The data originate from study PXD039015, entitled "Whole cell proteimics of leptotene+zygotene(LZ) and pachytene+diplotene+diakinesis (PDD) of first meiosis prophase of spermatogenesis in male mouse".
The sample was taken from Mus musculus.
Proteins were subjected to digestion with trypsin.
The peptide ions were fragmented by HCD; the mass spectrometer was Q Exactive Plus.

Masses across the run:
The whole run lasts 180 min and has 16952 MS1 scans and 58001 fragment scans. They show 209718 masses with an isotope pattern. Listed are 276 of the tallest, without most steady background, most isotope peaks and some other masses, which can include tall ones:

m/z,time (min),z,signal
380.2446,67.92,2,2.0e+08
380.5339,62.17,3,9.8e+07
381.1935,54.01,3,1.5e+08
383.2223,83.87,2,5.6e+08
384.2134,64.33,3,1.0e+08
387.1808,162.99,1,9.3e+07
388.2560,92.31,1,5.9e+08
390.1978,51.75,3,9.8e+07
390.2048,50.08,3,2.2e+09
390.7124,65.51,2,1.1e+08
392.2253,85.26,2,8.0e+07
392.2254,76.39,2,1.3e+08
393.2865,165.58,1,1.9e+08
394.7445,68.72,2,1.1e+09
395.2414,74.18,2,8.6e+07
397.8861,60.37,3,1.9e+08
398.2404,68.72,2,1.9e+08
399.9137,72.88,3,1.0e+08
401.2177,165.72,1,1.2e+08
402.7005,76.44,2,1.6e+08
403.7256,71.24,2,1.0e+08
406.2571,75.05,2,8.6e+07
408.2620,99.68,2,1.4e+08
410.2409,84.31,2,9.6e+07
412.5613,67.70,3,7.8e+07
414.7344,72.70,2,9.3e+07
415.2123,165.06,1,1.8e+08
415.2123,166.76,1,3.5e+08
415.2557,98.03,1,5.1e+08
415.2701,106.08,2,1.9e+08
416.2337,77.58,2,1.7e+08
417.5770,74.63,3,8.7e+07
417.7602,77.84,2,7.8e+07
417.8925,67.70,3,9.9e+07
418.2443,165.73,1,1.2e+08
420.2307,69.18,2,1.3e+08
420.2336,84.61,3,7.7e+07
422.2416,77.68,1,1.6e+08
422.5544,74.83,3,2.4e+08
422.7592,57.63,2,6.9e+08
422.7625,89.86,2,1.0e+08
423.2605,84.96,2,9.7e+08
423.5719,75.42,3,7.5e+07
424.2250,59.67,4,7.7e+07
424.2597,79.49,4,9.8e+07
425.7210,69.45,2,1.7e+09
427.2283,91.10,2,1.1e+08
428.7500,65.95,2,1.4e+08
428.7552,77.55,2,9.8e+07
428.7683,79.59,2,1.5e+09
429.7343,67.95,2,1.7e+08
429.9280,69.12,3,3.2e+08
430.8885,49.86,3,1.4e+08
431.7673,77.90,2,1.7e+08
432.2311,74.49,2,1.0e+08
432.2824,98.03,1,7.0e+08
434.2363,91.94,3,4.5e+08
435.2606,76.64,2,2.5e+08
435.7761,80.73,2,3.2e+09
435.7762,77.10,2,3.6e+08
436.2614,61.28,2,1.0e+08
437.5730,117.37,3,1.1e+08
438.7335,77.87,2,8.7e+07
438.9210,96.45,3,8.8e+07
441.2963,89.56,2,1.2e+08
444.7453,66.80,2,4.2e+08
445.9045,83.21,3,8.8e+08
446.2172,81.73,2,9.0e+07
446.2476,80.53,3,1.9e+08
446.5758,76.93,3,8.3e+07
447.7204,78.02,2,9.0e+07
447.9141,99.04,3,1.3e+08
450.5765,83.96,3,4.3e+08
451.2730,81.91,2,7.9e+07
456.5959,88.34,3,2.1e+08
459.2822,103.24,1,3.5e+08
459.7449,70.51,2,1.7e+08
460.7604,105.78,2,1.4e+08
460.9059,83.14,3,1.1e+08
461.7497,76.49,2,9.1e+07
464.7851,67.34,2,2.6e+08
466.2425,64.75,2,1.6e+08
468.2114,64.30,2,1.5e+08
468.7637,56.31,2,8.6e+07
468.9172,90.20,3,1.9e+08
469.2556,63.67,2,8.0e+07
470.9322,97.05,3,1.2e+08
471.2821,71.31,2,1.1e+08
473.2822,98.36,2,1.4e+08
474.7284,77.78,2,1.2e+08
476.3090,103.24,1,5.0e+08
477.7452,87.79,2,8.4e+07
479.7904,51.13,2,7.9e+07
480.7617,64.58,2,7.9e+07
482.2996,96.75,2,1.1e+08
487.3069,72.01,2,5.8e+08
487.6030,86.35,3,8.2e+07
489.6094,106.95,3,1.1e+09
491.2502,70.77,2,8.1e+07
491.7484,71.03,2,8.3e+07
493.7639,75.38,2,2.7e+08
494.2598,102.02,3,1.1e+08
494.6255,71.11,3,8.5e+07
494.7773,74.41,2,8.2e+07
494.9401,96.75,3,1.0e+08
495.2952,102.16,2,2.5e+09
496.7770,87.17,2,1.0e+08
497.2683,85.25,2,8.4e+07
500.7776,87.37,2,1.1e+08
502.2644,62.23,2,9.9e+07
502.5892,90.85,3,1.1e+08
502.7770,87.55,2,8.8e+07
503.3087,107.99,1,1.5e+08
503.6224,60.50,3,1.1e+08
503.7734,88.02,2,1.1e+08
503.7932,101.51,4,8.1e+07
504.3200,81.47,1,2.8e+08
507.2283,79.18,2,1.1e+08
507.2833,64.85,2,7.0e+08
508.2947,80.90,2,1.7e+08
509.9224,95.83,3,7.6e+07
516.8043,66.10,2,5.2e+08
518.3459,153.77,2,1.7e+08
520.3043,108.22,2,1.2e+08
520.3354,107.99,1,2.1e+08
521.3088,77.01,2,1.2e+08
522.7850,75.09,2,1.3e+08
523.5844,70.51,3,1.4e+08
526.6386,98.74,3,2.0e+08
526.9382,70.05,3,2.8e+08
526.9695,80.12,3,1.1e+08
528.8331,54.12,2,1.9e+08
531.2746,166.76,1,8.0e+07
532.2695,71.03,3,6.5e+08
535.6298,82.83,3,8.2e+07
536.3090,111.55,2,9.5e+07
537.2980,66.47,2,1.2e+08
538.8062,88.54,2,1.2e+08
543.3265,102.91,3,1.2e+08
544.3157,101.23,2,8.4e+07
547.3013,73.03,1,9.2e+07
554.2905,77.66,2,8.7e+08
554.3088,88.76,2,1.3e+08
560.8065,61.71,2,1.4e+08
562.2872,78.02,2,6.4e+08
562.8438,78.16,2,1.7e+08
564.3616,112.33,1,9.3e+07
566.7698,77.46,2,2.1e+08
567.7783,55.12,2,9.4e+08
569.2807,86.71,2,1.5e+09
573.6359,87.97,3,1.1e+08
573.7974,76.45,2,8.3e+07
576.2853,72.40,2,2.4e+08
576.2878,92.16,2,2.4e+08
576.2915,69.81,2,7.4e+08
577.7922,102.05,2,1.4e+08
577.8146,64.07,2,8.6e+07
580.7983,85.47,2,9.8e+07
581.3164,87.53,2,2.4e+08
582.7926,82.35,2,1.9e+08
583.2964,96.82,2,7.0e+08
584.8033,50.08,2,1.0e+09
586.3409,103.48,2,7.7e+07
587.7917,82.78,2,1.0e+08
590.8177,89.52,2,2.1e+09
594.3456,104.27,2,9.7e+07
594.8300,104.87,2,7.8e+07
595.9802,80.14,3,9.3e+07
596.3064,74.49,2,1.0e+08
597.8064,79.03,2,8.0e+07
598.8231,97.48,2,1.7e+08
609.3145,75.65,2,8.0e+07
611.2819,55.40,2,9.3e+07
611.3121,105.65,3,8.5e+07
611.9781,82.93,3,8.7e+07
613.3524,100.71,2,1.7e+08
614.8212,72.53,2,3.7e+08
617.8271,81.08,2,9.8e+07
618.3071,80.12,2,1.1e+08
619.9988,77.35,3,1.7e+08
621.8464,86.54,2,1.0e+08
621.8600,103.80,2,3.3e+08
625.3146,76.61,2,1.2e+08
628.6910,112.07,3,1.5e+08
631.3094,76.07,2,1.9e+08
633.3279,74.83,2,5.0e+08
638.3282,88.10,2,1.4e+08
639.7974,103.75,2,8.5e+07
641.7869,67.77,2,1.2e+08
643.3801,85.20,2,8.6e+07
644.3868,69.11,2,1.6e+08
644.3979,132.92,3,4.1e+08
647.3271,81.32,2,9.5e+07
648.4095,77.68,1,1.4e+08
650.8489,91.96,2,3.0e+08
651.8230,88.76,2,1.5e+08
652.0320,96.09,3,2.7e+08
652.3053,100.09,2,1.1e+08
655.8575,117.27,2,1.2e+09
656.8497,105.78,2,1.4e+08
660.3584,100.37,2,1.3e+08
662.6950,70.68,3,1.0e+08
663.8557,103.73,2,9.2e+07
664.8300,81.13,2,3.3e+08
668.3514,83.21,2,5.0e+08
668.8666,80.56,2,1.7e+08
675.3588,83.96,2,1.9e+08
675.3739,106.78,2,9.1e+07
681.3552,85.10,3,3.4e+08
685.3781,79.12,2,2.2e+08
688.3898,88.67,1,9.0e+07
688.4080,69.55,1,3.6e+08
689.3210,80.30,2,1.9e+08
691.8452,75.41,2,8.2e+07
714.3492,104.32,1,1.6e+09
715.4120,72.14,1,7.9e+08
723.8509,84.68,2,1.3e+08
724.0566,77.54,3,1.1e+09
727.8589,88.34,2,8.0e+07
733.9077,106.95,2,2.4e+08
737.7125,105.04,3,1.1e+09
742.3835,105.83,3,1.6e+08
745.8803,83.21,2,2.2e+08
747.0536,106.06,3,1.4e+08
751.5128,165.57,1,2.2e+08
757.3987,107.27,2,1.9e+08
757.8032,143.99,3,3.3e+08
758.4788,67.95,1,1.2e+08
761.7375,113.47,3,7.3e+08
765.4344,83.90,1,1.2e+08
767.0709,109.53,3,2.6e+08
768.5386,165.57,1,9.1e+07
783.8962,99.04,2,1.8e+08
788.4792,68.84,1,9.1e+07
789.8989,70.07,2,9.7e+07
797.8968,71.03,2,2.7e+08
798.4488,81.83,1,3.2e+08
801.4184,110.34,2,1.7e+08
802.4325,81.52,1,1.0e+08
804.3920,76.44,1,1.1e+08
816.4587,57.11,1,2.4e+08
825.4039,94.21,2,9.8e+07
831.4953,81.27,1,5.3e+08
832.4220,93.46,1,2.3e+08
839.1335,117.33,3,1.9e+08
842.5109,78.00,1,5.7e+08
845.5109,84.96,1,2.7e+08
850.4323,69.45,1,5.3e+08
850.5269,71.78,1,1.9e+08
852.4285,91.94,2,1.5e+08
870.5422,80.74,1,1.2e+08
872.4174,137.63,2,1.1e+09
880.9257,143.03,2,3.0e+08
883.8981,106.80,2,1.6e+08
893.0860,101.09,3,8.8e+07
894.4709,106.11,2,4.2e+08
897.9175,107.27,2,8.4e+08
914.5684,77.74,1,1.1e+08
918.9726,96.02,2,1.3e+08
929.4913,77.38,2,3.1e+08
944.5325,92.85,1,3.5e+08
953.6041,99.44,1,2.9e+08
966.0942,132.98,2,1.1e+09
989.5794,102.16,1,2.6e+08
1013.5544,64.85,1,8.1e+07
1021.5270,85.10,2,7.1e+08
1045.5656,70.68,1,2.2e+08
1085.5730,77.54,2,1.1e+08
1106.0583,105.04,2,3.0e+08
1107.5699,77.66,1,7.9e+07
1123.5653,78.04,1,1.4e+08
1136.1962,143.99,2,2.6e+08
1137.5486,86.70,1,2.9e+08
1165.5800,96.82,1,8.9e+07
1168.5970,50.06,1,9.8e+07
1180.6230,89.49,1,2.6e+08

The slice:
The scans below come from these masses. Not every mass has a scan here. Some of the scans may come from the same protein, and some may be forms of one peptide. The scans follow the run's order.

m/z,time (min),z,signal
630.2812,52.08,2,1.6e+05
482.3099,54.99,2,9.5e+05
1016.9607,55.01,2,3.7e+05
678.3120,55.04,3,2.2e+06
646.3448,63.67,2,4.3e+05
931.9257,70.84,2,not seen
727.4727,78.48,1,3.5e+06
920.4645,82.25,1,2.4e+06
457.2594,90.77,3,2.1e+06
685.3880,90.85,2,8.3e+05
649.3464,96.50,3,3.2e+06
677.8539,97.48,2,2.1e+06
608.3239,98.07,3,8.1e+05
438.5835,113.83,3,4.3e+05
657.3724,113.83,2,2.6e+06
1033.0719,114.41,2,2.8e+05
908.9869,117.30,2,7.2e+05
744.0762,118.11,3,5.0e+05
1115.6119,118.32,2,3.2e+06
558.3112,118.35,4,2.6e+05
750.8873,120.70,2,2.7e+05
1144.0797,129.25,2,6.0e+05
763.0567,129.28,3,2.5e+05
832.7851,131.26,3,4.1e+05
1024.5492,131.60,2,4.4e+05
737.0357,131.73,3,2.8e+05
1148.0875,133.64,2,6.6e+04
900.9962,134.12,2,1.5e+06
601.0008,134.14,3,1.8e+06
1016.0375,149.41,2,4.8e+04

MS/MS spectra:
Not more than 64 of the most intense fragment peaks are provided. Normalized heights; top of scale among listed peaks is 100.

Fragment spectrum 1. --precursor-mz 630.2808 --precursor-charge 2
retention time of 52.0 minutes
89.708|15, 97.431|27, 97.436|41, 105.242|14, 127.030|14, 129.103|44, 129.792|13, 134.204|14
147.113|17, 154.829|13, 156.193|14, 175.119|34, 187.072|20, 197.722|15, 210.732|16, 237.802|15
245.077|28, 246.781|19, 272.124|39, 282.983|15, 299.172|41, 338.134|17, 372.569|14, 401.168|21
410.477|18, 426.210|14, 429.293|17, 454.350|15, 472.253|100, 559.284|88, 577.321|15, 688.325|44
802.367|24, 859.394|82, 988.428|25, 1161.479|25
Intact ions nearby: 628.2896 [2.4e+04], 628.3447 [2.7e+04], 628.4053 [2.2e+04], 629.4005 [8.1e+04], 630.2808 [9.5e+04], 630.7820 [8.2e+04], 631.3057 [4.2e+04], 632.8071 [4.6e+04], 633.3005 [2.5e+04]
Best match: VGDEGNESPAER, 0.99
Ion assignments: {"129.10": "a2", "175.12": "y1", "187.07": "int EG", "245.08": "int DE", "272.12": "b3", "401.17": "b4", "472.25": "y4", "559.28": "y5", "688.33": "y6", "802.37": "y7", "859.39": "y8", "988.43": "y9"}

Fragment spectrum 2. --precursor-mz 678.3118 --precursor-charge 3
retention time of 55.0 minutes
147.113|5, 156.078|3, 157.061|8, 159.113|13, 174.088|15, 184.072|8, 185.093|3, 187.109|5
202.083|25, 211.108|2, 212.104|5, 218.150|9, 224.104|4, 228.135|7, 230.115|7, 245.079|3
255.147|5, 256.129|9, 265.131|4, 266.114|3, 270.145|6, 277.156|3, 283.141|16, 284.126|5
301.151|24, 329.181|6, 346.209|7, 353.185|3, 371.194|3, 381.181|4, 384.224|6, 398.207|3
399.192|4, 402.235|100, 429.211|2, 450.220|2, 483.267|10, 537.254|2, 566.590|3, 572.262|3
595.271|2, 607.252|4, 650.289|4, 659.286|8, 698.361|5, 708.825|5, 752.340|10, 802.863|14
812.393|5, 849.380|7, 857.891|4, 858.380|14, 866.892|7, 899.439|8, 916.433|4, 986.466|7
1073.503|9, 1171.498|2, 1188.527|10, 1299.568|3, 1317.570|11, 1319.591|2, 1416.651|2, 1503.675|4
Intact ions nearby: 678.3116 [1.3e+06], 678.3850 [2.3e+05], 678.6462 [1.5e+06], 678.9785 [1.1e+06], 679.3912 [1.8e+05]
Best match: NSVQTSVEDSSSNSQHQAK, 0.99
Ion assignments: {"147.11": "y1", "159.11": "int SV-CO", "174.09": "a2", "184.07": "b2-H2O", "187.11": "int SV", "202.08": "b2", "212.10": "int QT-H2O", "218.15": "y2", "228.14": "int VQ", "230.12": "int QT", "245.08": "int ED", "283.14": "b3-H2O", "284.13": "b3-NH3", "301.15": "b3", "329.18": "y3-NH3", "346.21": "y3", "429.21": "b4", "450.22": "y8++", "483.27": "y4", "537.25": "y10++", "650.29": "y12-H2O++", "659.29": "y12++", "698.36": "y6", "708.83": "y13++", "752.34": "y14++", "802.86": "y15++", "857.89": "y16-H2O++", "858.38": "y16-NH3++", "866.89": "y16++", "899.44": "y8", "916.43": "y17++", "986.47": "y9", "1073.50": "y10", "1171.50": "y11-NH3", "1188.53": "y11", "1299.57": "y12-H2O", "1317.57": "y12", "1416.65": "y13", "1503.68": "y14"}

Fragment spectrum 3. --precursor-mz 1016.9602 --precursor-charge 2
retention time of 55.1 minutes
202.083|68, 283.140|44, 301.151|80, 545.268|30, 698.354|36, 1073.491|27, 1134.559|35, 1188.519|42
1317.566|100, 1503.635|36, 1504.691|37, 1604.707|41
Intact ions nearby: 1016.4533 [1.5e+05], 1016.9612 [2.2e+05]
Same neutral mass as scan 2, in a different charge state and at about the same time. The peaks in common include that scan's b2, b3, y6, y10, y11 and y12.
Best match: NSVQTSVEDSSSNSQHQAK, 0.90
Ion assignments: {"202.08": "b2", "283.14": "b3-H2O", "301.15": "b3", "698.35": "y6", "1073.49": "y10", "1188.52": "y11", "1317.57": "y12", "1604.71": "y15"}

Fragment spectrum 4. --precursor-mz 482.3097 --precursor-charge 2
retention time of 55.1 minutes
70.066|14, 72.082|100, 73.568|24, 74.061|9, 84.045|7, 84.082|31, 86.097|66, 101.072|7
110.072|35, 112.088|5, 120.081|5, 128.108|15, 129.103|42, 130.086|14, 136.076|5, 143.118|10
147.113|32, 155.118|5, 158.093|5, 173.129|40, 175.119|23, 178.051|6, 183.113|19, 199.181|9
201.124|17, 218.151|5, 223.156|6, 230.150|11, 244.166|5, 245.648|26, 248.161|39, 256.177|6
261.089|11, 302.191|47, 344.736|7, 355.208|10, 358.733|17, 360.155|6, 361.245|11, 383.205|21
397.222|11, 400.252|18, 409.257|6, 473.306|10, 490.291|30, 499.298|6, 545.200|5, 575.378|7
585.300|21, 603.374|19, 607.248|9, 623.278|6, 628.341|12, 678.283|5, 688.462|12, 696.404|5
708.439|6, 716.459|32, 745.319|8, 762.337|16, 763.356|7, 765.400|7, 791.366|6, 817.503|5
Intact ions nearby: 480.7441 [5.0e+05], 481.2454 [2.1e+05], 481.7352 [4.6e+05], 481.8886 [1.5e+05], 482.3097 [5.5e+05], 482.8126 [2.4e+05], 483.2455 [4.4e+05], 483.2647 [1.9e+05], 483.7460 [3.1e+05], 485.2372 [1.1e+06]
Best match: RVPHLLTK, 0.99
Ion assignments: {"70.07": "imm(P)", "72.08": "imm(V)", "74.06": "imm(T)", "84.08": "imm(K-NH3)", "86.10": "imm(L/I)", "110.07": "imm(H)", "112.09": "imm(R-NH3)", "129.10": "y1-H2O", "130.09": "y1-NH3", "147.11": "y1", "230.15": "y2-H2O", "245.65": "b4++", "248.16": "y2", "256.18": "b2", "302.19": "b5++", "358.73": "b6++", "361.25": "y3", "400.25": "b7-H2O++", "409.26": "b7++", "473.31": "p-H2O++", "490.29": "b4", "575.38": "a5", "603.37": "b5", "688.46": "a6", "708.44": "y6", "716.46": "b6", "817.50": "b7"}

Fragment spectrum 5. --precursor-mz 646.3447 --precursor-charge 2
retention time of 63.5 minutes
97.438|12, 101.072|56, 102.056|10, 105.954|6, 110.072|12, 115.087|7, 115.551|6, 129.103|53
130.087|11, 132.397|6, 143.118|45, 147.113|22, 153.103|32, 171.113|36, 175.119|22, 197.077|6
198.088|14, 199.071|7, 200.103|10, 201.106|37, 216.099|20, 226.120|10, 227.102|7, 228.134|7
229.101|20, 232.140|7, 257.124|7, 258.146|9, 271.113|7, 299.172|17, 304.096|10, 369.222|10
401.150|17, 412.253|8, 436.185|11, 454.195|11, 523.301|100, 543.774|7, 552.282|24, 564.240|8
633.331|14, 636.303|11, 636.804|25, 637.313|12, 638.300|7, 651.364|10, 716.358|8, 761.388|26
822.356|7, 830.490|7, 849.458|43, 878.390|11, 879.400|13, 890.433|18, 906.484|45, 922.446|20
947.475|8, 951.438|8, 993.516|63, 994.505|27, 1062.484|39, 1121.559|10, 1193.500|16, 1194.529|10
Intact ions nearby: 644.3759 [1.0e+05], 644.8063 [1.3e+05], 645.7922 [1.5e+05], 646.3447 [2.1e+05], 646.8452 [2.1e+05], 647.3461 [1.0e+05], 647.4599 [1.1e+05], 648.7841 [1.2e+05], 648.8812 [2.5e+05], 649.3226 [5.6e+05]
Best match: AVQSGPTQPGPPR, 0.99
Ion assignments: {"101.07": "imm(Q)", "143.12": "a2", "153.10": "b2-H2O", "171.11": "b2", "175.12": "y1", "299.17": "b3", "369.22": "y3", "523.30": "y5", "552.28": "y11-H2O++", "651.36": "y6", "849.46": "y8", "906.48": "y9", "993.52": "y10"}

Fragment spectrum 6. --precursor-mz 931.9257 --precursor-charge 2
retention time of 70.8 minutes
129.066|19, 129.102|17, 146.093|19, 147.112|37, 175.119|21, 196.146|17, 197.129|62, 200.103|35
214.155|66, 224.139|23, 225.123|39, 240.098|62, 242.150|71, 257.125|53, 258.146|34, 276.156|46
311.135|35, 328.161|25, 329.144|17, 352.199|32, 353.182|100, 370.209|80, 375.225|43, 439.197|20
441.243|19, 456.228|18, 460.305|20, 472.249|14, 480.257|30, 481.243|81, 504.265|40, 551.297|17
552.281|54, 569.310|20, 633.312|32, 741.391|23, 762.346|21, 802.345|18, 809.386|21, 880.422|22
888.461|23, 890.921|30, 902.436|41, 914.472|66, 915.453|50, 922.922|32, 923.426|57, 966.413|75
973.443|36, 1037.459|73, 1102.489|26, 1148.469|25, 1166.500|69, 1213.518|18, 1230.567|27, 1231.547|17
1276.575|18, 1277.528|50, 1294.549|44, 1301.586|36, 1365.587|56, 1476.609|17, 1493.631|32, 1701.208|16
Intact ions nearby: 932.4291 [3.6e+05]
Best match: QLQQAQEAGM(+15.99)EEEVEK, 0.99
Ion assignments: {"129.07": "int AG", "129.10": "y1-H2O", "147.11": "y1", "200.10": "int QA", "214.16": "a2", "224.14": "b2-H2O", "225.12": "b2-NH3", "242.15": "b2", "257.13": "int QQ", "258.15": "y2-H2O", "276.16": "y2", "311.14": "int AQE-H2O", "328.16": "int QQA", "329.14": "int AQE", "352.20": "b3-H2O", "353.18": "b3-NH3", "370.21": "b3", "375.23": "y3", "441.24": "int LQQA", "480.26": "b4-H2O", "481.24": "b4-NH3", "504.27": "y4", "551.30": "b5-H2O", "552.28": "b5-NH3", "569.31": "b5", "633.31": "y5", "762.35": "y6", "802.35": "y14-H2O++", "809.39": "b7-NH3", "880.42": "b8-NH3", "922.92": "p-H2O++", "923.43": "p-NH3++", "966.41": "y8", "973.44": "y9-CH4SO", "1037.46": "y9", "1102.49": "y10-CH4SO", "1148.47": "y10-H2O", "1166.50": "y10", "1213.52": "b11-NH3", "1230.57": "b11", "1277.53": "y11-NH3", "1294.55": "y11", "1301.59": "y12-CH4SO", "1365.59": "y12", "1476.61": "y13-NH3", "1493.63": "y13"}

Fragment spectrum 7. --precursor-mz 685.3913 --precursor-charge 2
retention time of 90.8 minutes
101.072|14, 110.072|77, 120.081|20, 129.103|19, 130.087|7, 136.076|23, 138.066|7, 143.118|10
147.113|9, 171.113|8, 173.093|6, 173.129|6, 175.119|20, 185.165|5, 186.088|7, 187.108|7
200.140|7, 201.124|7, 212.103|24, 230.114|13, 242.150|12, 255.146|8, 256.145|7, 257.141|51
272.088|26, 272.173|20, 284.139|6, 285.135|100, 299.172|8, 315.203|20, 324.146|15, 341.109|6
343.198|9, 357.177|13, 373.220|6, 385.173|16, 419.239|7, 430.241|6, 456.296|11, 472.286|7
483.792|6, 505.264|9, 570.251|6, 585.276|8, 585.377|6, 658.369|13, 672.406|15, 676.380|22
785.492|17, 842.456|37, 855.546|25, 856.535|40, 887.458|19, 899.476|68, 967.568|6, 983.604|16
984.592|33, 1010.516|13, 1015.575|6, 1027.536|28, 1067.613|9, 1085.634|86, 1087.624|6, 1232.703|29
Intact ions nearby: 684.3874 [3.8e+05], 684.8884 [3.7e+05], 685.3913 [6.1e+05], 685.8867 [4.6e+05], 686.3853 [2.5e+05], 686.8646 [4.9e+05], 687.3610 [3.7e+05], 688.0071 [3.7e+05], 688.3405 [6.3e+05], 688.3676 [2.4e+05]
Best match: HFTQALSIVTPR, 0.90
Ion assignments: {"101.07": "imm(Q)", "110.07": "imm(H)", "120.08": "imm(F)", "173.13": "int LS-CO", "175.12": "y1", "201.12": "int LS", "212.10": "int TQ-H2O", "230.11": "int TQ", "255.15": "y2-NH3", "257.14": "a2", "272.17": "y2", "285.14": "b2", "373.22": "y3", "472.29": "y4", "483.79": "y9-H2O++", "585.28": "b5", "585.38": "y5", "672.41": "y6", "676.38": "p-H2O++", "785.49": "y7", "856.54": "y8", "967.57": "y9-NH3", "984.59": "y9", "1067.61": "y10-H2O", "1085.63": "y10", "1232.70": "y11"}

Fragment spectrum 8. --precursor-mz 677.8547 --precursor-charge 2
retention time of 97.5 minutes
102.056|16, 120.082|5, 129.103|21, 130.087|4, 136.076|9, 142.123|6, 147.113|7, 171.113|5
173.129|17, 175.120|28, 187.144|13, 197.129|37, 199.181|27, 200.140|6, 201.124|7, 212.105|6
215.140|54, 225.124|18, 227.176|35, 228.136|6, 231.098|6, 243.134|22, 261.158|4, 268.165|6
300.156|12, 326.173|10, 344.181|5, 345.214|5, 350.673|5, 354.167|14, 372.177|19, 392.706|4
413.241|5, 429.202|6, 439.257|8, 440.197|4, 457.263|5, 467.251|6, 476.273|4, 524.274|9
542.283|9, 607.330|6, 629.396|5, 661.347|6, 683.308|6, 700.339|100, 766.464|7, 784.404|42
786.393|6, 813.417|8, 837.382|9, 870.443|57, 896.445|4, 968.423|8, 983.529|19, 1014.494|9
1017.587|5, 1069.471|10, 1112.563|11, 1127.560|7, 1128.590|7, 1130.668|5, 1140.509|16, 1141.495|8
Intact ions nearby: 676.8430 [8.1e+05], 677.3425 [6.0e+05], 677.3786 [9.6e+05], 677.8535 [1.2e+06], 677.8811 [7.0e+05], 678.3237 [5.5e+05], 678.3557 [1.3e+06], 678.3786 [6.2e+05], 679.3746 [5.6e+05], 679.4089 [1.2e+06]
Best match: EIEIGIPNAQDR, 0.99
Ion assignments: {"102.06": "a1", "171.11": "int IG", "175.12": "y1", "212.11": "int PN", "215.14": "a2", "225.12": "b2-H2O", "243.13": "b2", "268.17": "int GIP", "300.16": "int EIG", "344.18": "a3", "350.67": "y6++", "354.17": "b3-H2O", "372.18": "b3", "413.24": "int IEIG", "467.25": "b4-H2O", "524.27": "b5-H2O", "542.28": "b5", "683.31": "y6-NH3", "700.34": "y6", "813.42": "y7", "870.44": "y8", "983.53": "y9", "1112.56": "y10"}

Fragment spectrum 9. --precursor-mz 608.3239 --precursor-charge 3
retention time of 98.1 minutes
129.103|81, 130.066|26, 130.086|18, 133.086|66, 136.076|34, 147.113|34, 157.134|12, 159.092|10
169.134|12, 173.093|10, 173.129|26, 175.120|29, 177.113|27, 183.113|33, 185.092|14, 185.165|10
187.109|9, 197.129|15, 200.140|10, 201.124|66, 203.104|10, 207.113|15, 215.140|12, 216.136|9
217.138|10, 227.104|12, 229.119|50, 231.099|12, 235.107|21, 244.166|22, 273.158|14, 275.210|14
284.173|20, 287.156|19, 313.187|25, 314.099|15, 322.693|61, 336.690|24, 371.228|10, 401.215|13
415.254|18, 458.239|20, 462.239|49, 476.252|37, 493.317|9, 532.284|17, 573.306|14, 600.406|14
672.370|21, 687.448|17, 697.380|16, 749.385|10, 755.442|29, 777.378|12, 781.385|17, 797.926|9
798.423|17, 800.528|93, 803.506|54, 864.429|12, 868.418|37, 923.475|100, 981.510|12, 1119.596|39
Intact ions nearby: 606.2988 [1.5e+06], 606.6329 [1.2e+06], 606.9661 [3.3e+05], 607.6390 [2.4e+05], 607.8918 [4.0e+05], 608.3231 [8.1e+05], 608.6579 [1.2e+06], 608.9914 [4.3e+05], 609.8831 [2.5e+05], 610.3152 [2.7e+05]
Best match: LDPSKYPVPENWLHK, 0.99
Ion assignments: {"129.10": "y1-H2O", "130.09": "y1-NH3", "136.08": "imm(Y)", "147.11": "y1", "159.09": "imm(W)", "201.12": "a2", "229.12": "b2", "284.17": "y2", "313.19": "int PSK", "401.22": "b7++", "462.24": "y7++", "476.25": "int PSKY", "532.28": "y13+++", "573.31": "int PSKYP", "672.37": "int PSKYPV", "697.38": "y5", "797.93": "y13++", "798.42": "y13++ M+1", "923.48": "y7", "1119.60": "y9"}

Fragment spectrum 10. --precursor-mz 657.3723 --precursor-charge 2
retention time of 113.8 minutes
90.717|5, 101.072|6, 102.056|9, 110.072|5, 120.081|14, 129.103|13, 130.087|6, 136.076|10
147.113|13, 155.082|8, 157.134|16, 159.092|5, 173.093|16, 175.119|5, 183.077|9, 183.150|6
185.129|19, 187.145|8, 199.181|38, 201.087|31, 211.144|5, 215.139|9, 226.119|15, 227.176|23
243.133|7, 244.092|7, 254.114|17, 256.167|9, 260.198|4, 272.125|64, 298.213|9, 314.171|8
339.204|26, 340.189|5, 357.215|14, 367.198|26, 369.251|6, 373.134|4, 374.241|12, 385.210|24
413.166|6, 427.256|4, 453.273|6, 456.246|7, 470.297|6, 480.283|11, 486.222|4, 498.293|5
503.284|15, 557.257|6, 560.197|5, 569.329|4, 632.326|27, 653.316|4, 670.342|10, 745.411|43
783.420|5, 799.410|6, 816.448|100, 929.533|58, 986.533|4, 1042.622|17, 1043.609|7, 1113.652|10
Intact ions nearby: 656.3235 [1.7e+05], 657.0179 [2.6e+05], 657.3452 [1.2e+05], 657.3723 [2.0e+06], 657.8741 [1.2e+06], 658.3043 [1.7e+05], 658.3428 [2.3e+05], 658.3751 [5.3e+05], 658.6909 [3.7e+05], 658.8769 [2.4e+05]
Best match: EAALLALEENIK, 0.99
Ion assignments: {"102.06": "a1", "129.10": "y1-H2O", "130.09": "y1-NH3", "147.11": "y1", "157.13": "int AL-CO", "173.09": "a2", "183.08": "b2-H2O", "185.13": "int AL", "199.18": "int LL-CO", "201.09": "b2", "215.14": "int LE-CO", "227.18": "int LL", "243.13": "int LE", "244.09": "int EN", "254.11": "b3-H2O", "256.17": "int AAL", "260.20": "y2", "272.13": "b3", "298.21": "int ALL", "314.17": "int ALE", "357.22": "y3-NH3", "367.20": "b4-H2O", "369.25": "int AALL", "373.13": "int EEN", "374.24": "y3", "385.21": "b4", "427.26": "int LALE", "470.30": "a5", "480.28": "b5-H2O", "486.22": "int LEEN", "498.29": "b5", "503.28": "y4", "569.33": "b6", "632.33": "y5", "745.41": "y6", "816.45": "y7", "929.53": "y8", "1042.62": "y9", "1113.65": "y10"}

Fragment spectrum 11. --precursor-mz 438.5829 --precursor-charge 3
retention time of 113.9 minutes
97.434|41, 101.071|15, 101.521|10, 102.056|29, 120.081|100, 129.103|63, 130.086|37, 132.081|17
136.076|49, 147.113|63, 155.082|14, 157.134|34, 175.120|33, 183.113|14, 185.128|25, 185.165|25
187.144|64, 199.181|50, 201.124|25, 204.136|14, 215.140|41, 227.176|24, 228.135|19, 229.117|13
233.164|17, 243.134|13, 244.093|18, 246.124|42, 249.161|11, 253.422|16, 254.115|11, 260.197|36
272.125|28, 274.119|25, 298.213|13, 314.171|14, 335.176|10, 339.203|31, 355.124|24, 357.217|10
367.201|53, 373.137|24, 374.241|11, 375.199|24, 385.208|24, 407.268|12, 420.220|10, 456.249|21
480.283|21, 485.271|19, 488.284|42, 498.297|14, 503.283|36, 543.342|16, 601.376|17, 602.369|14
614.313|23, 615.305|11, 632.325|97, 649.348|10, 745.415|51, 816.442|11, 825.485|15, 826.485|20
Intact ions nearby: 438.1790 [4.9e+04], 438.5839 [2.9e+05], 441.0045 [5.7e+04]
The same neutral mass as scan 10, at another charge and at about the same time. Shared peaks include that scan's b5, y1, y2, y3, y4, y5, y6 and y7.
Best match: EAALLALEENIK, 0.99
Ion assignments: {"102.06": "a1", "129.10": "y1-H2O", "130.09": "y1-NH3", "147.11": "y1", "254.12": "b3-H2O", "260.20": "y2", "272.13": "b3", "298.21": "int ALL", "314.17": "int ALE", "355.12": "int EEN-H2O", "357.22": "y3-NH3", "367.20": "b4-H2O", "373.14": "int EEN", "374.24": "y3", "385.21": "b4", "480.28": "b5-H2O", "485.27": "y4-H2O", "498.30": "b5", "503.28": "y4", "614.31": "y5-H2O", "615.31": "y5-NH3", "632.33": "y5", "745.42": "y6", "816.44": "y7"}

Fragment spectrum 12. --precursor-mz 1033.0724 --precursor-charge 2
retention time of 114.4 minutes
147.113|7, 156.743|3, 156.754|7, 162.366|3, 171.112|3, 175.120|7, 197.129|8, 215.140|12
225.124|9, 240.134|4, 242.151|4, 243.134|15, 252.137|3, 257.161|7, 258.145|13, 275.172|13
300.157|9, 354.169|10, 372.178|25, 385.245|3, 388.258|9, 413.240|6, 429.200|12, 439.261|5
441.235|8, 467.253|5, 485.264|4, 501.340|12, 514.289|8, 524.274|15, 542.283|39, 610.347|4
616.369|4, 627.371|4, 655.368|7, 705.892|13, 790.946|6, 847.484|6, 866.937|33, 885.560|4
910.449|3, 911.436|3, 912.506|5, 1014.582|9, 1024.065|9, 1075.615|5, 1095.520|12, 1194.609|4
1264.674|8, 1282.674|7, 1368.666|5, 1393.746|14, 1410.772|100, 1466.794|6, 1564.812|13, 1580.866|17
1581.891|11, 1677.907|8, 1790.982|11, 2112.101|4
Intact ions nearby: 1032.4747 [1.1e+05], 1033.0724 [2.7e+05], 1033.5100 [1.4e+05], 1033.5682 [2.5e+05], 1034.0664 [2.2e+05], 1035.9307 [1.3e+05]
Relative to scan 8, this peptide measures about 710.44 Da heavier. Shared peaks include that scan's b2, b3 and b5. Moved by the same mass, divided by the ion's charge: that scan's y1 to 885.56 (y7 here), y6 to 1410.77 (y12 here), y6++ to 705.89 (y12++ here), y8 to 1580.87 (y14 here).
Best match: EIEIGIPNAQDRLDILQK, 0.99
Ion assignments: {"147.11": "y1", "171.11": "int IG", "215.14": "a2", "225.12": "b2-H2O", "242.15": "int LQ", "243.13": "b2", "257.16": "y2-H2O", "258.15": "y2-NH3", "275.17": "y2", "300.16": "int EIG", "354.17": "b3-H2O", "372.18": "b3", "388.26": "y3", "413.24": "int IEIG", "467.25": "b4-H2O", "485.26": "b4", "501.34": "y4", "514.29": "a5", "524.27": "b5-H2O", "542.28": "b5", "616.37": "y5", "627.37": "a6", "655.37": "b6", "705.89": "y12++", "790.95": "y14++", "847.48": "y15++", "885.56": "y7", "1024.07": "p-H2O++", "1393.75": "y12-NH3", "1410.77": "y12", "1564.81": "b14", "1580.87": "y14", "1677.91": "b15", "1790.98": "b16"}

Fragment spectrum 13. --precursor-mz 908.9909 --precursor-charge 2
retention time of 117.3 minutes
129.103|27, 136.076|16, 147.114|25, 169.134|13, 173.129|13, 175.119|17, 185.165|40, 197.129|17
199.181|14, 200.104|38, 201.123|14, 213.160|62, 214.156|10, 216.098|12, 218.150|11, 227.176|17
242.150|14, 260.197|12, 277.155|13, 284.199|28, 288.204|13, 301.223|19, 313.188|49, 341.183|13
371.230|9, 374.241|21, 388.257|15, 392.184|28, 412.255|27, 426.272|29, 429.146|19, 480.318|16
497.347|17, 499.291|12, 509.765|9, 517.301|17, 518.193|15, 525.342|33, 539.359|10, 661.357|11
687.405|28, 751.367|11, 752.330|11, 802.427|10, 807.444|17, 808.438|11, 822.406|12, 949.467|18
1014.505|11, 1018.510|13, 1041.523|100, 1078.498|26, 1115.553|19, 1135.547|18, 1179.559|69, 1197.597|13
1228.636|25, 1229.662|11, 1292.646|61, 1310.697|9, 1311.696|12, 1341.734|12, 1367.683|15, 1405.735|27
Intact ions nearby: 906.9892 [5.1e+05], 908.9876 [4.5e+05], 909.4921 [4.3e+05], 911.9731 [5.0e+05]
Best match: VLAQLLTEM(+15.99)DGIEQLK, 0.99
Ion assignments: {"129.10": "y1-H2O", "147.11": "y1", "185.17": "a2", "213.16": "b2", "260.20": "y2", "284.20": "b3", "313.19": "int LAQ", "371.23": "y3-NH3", "388.26": "y3", "412.26": "b4", "426.27": "int LAQL", "497.35": "a5", "499.29": "y4-H2O", "517.30": "y4", "525.34": "b5", "687.41": "y6", "802.43": "y7", "949.47": "y8", "1078.50": "y9", "1115.55": "y10-CH4SO", "1179.56": "y10", "1292.65": "y11", "1341.73": "y12-CH4SO", "1405.74": "y12"}

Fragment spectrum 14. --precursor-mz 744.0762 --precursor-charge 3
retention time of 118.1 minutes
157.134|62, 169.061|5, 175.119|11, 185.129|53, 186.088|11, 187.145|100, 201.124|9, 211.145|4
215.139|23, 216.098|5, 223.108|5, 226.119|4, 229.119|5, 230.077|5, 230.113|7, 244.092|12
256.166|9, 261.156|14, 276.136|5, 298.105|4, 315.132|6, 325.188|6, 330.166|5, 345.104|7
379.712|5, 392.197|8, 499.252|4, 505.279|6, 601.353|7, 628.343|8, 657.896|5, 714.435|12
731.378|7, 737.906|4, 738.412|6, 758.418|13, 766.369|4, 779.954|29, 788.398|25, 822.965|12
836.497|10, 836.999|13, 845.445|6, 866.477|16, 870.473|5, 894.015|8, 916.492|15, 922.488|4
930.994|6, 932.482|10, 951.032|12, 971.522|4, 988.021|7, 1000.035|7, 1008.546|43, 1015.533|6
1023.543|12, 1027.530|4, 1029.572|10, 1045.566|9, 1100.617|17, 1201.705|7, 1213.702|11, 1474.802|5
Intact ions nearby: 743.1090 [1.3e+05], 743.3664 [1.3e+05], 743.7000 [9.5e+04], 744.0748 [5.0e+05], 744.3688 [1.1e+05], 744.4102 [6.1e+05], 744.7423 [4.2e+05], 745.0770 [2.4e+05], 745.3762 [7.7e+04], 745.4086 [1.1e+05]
Best match: ALANESGLNFLAIKGPELMNK, 0.90
Ion assignments: {"157.13": "a2", "185.13": "b2", "256.17": "b3", "261.16": "y2", "315.13": "int ANE", "392.20": "y3", "499.25": "b5", "505.28": "y4", "731.38": "y6", "737.91": "y13++", "738.41": "y13++ M+1", "788.40": "y7", "822.97": "y15++", "866.48": "y16++", "916.49": "y8", "922.49": "y17-NH3++", "930.99": "y17++", "988.02": "y18++", "1023.54": "y19++", "1029.57": "y9", "1100.62": "y10", "1213.70": "y11", "1474.80": "y13"}

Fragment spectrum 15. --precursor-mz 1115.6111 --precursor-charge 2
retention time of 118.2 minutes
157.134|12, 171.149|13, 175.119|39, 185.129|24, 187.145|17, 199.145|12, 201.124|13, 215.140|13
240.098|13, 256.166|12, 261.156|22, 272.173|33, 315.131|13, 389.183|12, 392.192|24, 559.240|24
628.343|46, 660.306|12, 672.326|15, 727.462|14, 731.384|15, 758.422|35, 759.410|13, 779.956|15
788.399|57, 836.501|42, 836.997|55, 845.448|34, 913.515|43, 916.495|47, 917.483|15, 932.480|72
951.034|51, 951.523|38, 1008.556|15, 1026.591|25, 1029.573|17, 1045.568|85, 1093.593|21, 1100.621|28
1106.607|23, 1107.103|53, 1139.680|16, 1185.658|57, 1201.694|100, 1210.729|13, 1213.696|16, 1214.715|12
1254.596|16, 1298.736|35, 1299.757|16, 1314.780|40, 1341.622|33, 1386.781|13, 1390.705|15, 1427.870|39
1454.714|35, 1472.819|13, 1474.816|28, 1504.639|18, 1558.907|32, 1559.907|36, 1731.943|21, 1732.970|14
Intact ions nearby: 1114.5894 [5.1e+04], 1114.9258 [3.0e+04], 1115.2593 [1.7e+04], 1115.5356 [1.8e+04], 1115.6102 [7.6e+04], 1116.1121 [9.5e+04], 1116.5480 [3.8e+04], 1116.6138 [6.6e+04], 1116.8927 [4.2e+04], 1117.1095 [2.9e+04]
Same neutral mass as scan 14, in a different charge state and at about the same time. Shared peaks include that scan's y3, y6, y7, y8, y9, y10, y11 and y13.
Best match: ALANESGLNFLAIKGPELMNK, 0.90
Ion assignments: {"157.13": "a2", "185.13": "b2", "256.17": "b3", "261.16": "y2", "315.13": "int ANE", "392.19": "y3", "731.38": "y6", "788.40": "y7", "916.50": "y8", "1029.57": "y9", "1100.62": "y10", "1106.61": "p-H2O++", "1107.10": "p-NH3++", "1213.70": "y11", "1474.82": "y13", "1731.94": "y16"}

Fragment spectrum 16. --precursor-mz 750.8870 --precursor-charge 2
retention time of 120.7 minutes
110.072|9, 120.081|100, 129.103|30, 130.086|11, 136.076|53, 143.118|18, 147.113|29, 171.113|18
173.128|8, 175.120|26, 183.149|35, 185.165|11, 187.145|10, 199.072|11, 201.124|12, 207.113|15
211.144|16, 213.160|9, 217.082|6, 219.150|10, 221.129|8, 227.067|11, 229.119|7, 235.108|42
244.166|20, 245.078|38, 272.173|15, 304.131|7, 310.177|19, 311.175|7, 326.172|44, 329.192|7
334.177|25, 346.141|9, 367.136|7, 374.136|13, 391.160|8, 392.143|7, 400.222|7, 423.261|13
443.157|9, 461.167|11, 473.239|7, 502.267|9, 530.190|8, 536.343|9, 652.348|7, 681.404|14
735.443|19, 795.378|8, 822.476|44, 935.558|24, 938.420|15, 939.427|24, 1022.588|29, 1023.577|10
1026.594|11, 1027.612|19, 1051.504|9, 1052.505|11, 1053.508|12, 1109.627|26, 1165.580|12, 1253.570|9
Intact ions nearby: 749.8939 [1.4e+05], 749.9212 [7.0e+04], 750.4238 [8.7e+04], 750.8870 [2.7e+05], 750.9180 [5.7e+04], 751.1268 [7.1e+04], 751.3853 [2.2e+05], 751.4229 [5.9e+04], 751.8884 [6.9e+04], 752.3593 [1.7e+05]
Best match: EDFSSLSAQLLYK, 0.99
Ion assignments: {"120.08": "imm(F)", "129.10": "y1-H2O", "130.09": "y1-NH3", "136.08": "imm(Y)", "147.11": "y1", "173.13": "int SL-CO", "201.12": "int SL", "207.11": "int FS-CO", "217.08": "a2", "227.07": "b2-H2O", "235.11": "int FS", "245.08": "b2", "310.18": "y2", "374.14": "b3-H2O", "392.14": "b3", "400.22": "int LSAQ", "423.26": "y3", "461.17": "b4-H2O", "536.34": "y4", "735.44": "y6", "822.48": "y7", "935.56": "y8", "1022.59": "y9", "1109.63": "y10"}

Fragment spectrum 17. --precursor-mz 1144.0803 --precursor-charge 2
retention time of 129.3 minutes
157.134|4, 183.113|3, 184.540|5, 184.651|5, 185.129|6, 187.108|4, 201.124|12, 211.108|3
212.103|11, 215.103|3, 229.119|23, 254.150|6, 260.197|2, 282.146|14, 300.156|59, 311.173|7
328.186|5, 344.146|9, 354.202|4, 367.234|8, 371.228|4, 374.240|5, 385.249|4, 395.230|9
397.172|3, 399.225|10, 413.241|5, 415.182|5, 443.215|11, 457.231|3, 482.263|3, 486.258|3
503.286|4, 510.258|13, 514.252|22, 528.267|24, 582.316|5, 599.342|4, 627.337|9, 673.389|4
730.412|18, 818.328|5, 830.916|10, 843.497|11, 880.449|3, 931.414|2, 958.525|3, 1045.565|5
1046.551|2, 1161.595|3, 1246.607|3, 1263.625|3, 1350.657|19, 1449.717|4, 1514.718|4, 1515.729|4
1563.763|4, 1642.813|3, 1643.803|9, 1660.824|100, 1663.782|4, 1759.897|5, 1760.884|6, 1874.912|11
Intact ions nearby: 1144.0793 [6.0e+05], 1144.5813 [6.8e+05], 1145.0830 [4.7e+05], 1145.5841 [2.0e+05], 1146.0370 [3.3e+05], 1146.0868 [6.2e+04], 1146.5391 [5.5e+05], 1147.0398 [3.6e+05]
Best match: EVAIDVPNVSW(+31.99)SDIGGLENIK, 0.90
Ion assignments: {"157.13": "int AI-CO", "185.13": "int AI", "187.11": "int VS", "201.12": "a2", "211.11": "b2-H2O", "212.10": "int PN", "215.10": "int DV", "229.12": "b2", "260.20": "y2", "282.15": "b3-H2O", "300.16": "b3", "311.17": "int VPN", "328.19": "int IDV", "374.24": "y3", "385.25": "a4", "395.23": "b4-H2O", "399.23": "int VAID", "413.24": "b4", "486.26": "y4-NH3", "503.29": "y4", "510.26": "b5-H2O", "528.27": "b5", "599.34": "y5-NH3", "627.34": "b6", "673.39": "y6", "730.41": "y7", "830.92": "y15++", "843.50": "y8", "880.45": "y16++", "958.53": "y9", "1045.57": "y10", "1246.61": "y11-NH3", "1263.63": "y11", "1350.66": "y12", "1449.72": "y13", "1563.76": "y14", "1642.81": "y15-H2O", "1643.80": "y15-NH3", "1660.82": "y15", "1759.90": "y16", "1874.91": "y17"}

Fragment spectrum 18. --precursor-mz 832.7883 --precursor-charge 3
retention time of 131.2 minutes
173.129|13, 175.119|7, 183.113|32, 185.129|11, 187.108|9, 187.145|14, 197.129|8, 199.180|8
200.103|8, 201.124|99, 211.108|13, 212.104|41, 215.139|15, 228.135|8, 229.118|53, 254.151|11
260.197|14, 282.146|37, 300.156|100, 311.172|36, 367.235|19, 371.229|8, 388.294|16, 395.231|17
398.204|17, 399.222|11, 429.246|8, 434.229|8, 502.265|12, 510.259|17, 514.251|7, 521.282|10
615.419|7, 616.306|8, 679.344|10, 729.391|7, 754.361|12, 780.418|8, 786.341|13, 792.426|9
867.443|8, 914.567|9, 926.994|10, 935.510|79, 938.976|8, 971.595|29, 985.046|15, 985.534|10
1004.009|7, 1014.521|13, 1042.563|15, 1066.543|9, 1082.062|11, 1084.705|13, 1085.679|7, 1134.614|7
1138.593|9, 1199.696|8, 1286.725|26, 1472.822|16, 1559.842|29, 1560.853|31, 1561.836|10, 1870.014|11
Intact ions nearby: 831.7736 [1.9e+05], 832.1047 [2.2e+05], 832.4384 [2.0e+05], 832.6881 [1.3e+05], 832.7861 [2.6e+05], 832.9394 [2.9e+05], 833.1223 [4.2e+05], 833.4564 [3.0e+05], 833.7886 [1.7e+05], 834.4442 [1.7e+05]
Against scan 17, this peptide measures about 209.20 Da heavier. Shared peaks include that scan's b2, b3 and y2. Moved by the same mass, divided by the ion's charge: that scan's y11 to 1472.82 (y13 here), y12 to 1559.84 (y14 here), y15 to 1870.01 (y17 here), y15++ to 935.51 (y17++ here), y16++ to 985.05 (y18++ here).
Best match: EVAIDVPNVSWSDIGGLENIKLK, 0.99
Ion assignments: {"185.13": "int AI", "187.11": "int VS", "197.13": "int VP", "201.12": "a2", "211.11": "b2-H2O", "212.10": "int PN", "228.14": "int NI", "229.12": "b2", "260.20": "y2", "282.15": "b3-H2O", "300.16": "b3", "311.17": "int VPN", "388.29": "y3", "395.23": "b4-H2O", "398.20": "int PNVS", "399.22": "int VAID", "510.26": "b5-H2O", "615.42": "y5", "780.42": "y14++", "914.57": "y8", "926.99": "y17-NH3++", "935.51": "y17++", "971.60": "y9", "985.05": "y18++", "1042.56": "y19++", "1134.61": "y21++", "1199.70": "y11", "1286.73": "y12", "1472.82": "y13", "1559.84": "y14", "1560.85": "y14 M+1", "1870.01": "y17"}

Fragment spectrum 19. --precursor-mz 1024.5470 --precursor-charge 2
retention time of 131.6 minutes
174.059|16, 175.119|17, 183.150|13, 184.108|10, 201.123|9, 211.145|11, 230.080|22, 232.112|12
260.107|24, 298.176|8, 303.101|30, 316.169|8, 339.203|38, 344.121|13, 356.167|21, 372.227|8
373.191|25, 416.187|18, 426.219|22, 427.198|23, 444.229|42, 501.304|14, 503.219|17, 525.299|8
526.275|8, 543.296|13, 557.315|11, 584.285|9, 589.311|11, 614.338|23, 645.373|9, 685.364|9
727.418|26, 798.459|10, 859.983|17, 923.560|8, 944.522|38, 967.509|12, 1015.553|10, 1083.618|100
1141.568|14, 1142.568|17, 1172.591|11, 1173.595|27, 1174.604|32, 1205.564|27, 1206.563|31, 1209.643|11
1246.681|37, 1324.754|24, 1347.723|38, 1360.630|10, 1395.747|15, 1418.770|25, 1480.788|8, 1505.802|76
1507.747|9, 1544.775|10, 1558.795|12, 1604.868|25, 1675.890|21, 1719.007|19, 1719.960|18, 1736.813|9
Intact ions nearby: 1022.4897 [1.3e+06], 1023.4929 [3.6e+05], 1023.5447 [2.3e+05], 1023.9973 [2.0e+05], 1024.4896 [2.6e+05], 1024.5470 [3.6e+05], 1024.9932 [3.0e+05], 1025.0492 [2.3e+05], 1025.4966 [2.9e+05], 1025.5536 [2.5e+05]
Best match: QMLAVSATYPEVLANALTR, 0.99
Ion assignments: {"175.12": "y1", "232.11": "a2", "260.11": "b2", "316.17": "int MLA", "356.17": "b3-NH3", "372.23": "y3-NH3", "373.19": "b3", "426.22": "b4-H2O", "427.20": "b4-NH3", "444.23": "b4", "526.28": "b5-NH3", "543.30": "b5", "645.37": "y6", "1015.55": "p-H2O++", "1083.62": "y10", "1246.68": "y11", "1347.72": "y12", "1418.77": "y13", "1505.80": "y14", "1604.87": "y15", "1675.89": "y16"}

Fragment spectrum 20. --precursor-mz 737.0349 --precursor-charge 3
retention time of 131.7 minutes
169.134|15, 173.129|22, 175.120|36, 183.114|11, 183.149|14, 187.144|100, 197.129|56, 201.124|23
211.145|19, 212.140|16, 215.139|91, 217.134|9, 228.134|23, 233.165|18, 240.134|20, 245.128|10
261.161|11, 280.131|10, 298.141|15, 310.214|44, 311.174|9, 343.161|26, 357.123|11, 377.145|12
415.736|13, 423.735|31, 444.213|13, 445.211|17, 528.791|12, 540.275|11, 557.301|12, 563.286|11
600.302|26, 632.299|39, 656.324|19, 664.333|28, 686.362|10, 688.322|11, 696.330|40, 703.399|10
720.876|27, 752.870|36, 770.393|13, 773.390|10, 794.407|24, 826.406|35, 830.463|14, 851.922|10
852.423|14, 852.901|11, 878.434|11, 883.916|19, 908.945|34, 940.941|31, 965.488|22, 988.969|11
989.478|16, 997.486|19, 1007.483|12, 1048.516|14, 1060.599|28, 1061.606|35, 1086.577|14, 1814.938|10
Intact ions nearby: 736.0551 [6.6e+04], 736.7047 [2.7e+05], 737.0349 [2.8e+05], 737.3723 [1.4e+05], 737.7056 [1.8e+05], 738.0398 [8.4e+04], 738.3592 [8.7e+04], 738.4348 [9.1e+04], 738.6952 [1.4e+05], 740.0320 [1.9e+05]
Best match: ITLNDFLQGM(+15.99)NDIRPSAMR as its M+1 isotope, 0.90; else ITLNDFLQGMNDIRPSAM(+15.99)R as its M+1 isotope, 0.05
The peaks do not settle the modification site.
Ion assignments under the best match: {"175.12": "y1", "187.14": "a2", "197.13": "b2-H2O", "215.14": "b2", "228.13": "int LN", "233.17": "int FL-CO", "261.16": "int FL", "310.21": "b3-H2O", "343.16": "int LND", "377.15": "int NDF", "415.74": "y7++", "444.21": "int TLND", "540.28": "b5-NH3", "557.30": "b5", "600.30": "y11-CH4SO++", "632.30": "y11++", "664.33": "y12-CH4SO++", "686.36": "b6-H2O", "696.33": "y12++", "720.88": "y13-CH4SO++", "752.87": "y13++", "794.41": "y14-CH4SO++", "826.41": "y14++", "830.46": "y7", "851.92": "y15-CH4SO++", "852.42": "y15-CH4SO++ M+1", "883.92": "y15++", "908.95": "y16-CH4SO++", "940.94": "y16++", "965.49": "y17-CH4SO++", "988.97": "y17-NH3++", "989.48": "y17-NH3++ M+1", "997.49": "y17++"}

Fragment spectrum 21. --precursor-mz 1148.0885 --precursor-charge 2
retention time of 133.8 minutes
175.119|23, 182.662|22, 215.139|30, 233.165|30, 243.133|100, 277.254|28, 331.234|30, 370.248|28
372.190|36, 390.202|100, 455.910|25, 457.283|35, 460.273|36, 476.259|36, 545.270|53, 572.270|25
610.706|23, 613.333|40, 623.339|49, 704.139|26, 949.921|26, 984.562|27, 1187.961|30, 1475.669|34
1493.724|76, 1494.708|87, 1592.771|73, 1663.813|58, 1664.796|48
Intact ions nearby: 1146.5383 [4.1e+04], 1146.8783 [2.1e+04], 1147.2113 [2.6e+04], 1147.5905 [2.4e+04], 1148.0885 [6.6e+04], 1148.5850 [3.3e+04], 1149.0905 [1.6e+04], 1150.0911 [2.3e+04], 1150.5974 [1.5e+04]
Best match: ELFLQAVEEEQNGALYEAIK as its M+1 isotope, 0.90
Ion assignments: {"215.14": "a2", "243.13": "b2", "331.23": "y3", "372.19": "b3-H2O", "390.20": "b3", "460.27": "y4", "613.33": "b5-H2O", "623.34": "y5", "1493.72": "y13", "1592.77": "y14", "1663.81": "y15"}

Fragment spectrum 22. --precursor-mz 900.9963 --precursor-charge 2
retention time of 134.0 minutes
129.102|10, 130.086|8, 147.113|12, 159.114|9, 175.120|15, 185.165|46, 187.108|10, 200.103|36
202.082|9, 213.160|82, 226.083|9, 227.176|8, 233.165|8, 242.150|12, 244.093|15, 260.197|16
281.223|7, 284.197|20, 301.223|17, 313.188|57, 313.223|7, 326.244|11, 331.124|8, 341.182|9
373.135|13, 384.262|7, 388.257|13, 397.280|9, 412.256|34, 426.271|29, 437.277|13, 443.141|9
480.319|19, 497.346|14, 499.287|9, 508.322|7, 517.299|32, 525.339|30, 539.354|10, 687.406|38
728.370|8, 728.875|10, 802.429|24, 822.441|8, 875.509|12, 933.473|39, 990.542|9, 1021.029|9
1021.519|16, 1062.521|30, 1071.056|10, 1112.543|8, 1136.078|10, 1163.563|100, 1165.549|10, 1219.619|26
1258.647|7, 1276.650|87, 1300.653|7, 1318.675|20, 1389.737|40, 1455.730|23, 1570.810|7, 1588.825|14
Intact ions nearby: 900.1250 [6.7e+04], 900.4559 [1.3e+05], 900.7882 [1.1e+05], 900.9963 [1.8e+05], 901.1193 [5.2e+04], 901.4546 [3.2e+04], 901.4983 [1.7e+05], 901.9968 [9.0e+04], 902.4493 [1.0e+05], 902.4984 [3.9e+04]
Compared with scan 13, this peptide measures about 15.99 Da lighter. Shared peaks include scan 13's b4, b5, y1, y2, y3, y4, y6 and y7. Moved by the same mass: that scan's y8 to 933.47, y9 to 1062.52, y10 to 1163.56, y11 to 1276.65, y12 to 1389.74.
Best match: VLAQLLTEMDGIEQLK, 0.99
Ion assignments: {"129.10": "y1-H2O", "130.09": "y1-NH3", "147.11": "y1", "185.17": "a2", "200.10": "int AQ", "213.16": "b2", "227.18": "int LL", "242.15": "int QL", "260.20": "y2", "284.20": "b3", "313.19": "int LAQ", "384.26": "a4", "388.26": "y3", "412.26": "b4", "426.27": "int LAQL", "497.35": "a5", "499.29": "y4-H2O", "517.30": "y4", "525.34": "b5", "687.41": "y6", "802.43": "y7", "933.47": "y8", "1062.52": "y9", "1163.56": "y10", "1258.65": "y11-H2O", "1276.65": "y11", "1389.74": "y12", "1570.81": "y14-H2O", "1588.83": "y14"}

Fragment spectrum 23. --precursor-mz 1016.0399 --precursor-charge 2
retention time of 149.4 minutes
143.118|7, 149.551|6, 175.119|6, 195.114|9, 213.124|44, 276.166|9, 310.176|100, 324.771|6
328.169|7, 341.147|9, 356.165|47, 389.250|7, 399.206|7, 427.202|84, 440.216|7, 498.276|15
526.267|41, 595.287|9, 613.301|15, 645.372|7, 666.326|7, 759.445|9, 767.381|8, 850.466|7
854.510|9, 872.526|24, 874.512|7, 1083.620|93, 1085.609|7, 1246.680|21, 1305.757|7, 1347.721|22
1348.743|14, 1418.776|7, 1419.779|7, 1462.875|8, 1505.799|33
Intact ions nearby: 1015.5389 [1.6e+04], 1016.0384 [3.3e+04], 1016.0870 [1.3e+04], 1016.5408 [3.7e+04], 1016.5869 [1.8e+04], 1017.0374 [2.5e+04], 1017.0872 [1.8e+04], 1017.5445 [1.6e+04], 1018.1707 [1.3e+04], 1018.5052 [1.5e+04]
Against scan 19, this peptide measures about 17.01 Da lighter. Recurring here: that scan's y1, y6, y10, y11, y12, y13 and y14.
Best match: (-17.03)-QMLAVSATYPEVLANALTR, 0.99
Ion assignments: {"175.12": "y1", "276.17": "y2", "328.17": "a3", "356.17": "b3", "389.25": "y3", "399.21": "a4", "427.20": "b4", "498.28": "a5", "526.27": "b5", "595.29": "b6-H2O", "613.30": "b6", "645.37": "y6", "666.33": "b7-H2O", "767.38": "b8-H2O", "1083.62": "y10", "1246.68": "y11", "1347.72": "y12", "1418.78": "y13", "1419.78": "y13 M+1", "1505.80": "y14"}

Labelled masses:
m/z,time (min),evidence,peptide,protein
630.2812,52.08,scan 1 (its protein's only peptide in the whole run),VGDEGNESPAER,Fbxo9 (rests on one peptide)
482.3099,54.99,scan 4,RVPHLLTK,Afg2a
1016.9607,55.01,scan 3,NSVQTSVEDSSSNSQHQAK,Ddx20
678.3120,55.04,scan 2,NSVQTSVEDSSSNSQHQAK,Ddx20
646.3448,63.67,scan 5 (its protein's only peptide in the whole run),AVQSGPTQPGPPR,Phf23 (rests on one peptide)
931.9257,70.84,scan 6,QLQQAQEAGM(+15.99)EEEVEK,Fen1
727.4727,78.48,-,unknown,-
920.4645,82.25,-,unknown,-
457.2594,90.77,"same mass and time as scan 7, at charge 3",HFTQALSIVTPR,Afg2a
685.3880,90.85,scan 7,HFTQALSIVTPR,Afg2a
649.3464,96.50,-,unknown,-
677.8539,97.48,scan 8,EIEIGIPNAQDR,Afg2a
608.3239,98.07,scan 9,LDPSKYPVPENWLHK,Fen1
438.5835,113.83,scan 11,EAALLALEENIK,Afg2a
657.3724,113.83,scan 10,EAALLALEENIK,Afg2a
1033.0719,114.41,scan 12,EIEIGIPNAQDRLDILQK,Afg2a
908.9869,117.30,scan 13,VLAQLLTEM(+15.99)DGIEQLK,Afg2a
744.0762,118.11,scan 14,ALANESGLNFLAIKGPELMNK,Afg2a
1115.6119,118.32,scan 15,ALANESGLNFLAIKGPELMNK,Afg2a
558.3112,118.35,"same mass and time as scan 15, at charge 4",ALANESGLNFLAIKGPELMNK,Afg2a
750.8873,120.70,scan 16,EDFSSLSAQLLYK,Ankfy1
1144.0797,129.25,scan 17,EVAIDVPNVSW(+31.99)SDIGGLENIK,Afg2a
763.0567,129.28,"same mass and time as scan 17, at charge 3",EVAIDVPNVSW(+31.99)SDIGGLENIK,Afg2a
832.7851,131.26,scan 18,EVAIDVPNVSWSDIGGLENIKLK,Afg2a
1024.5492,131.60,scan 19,QMLAVSATYPEVLANALTR,Ddx20
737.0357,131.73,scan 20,ITLNDFLQGM(+15.99)NDIRPSAMR as its M+1 isotope (site uncertain),Afg2a
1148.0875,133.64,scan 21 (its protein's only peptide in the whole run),ELFLQAVEEEQNGALYEAIK as its M+1 isotope,Fbxo9 (rests on one peptide)
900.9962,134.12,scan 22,VLAQLLTEMDGIEQLK,Afg2a
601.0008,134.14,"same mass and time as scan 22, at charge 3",VLAQLLTEMDGIEQLK,Afg2a
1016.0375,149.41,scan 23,(-17.03)-QMLAVSATYPEVLANALTR,Ddx20

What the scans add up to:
- Scans 1 and 21: 2 peptides of F-box only protein 9 (Fbxo9, Q8BK06). These scans cover residues 16-27 and 86-105 of its 437 residues.
- Scans 2, 3, 19 and 23: 2 peptides of Probable ATP-dependent RNA helicase DDX20 (Ddx20, Q9JJY4). These scans cover residues 239-257 and 548-566 of its 825 residues.
- Scans 4, 7, 8, 10, 11, 12, 13, 14, 15, 17, 18, 20 and 22: 10 peptides of ATPase family gene 2 protein homolog A (Afg2a, Q3UMC0). These scans cover residues 518-535, 539-546, 597-638, 680-700, 749-764, 842-853 and 861-872 of its 893 residues.
- Scans 6 and 9: 2 peptides of Flap endonuclease 1 (Fen1, P39749). These scans cover residues 108-123 and 261-275 of its 378 residues.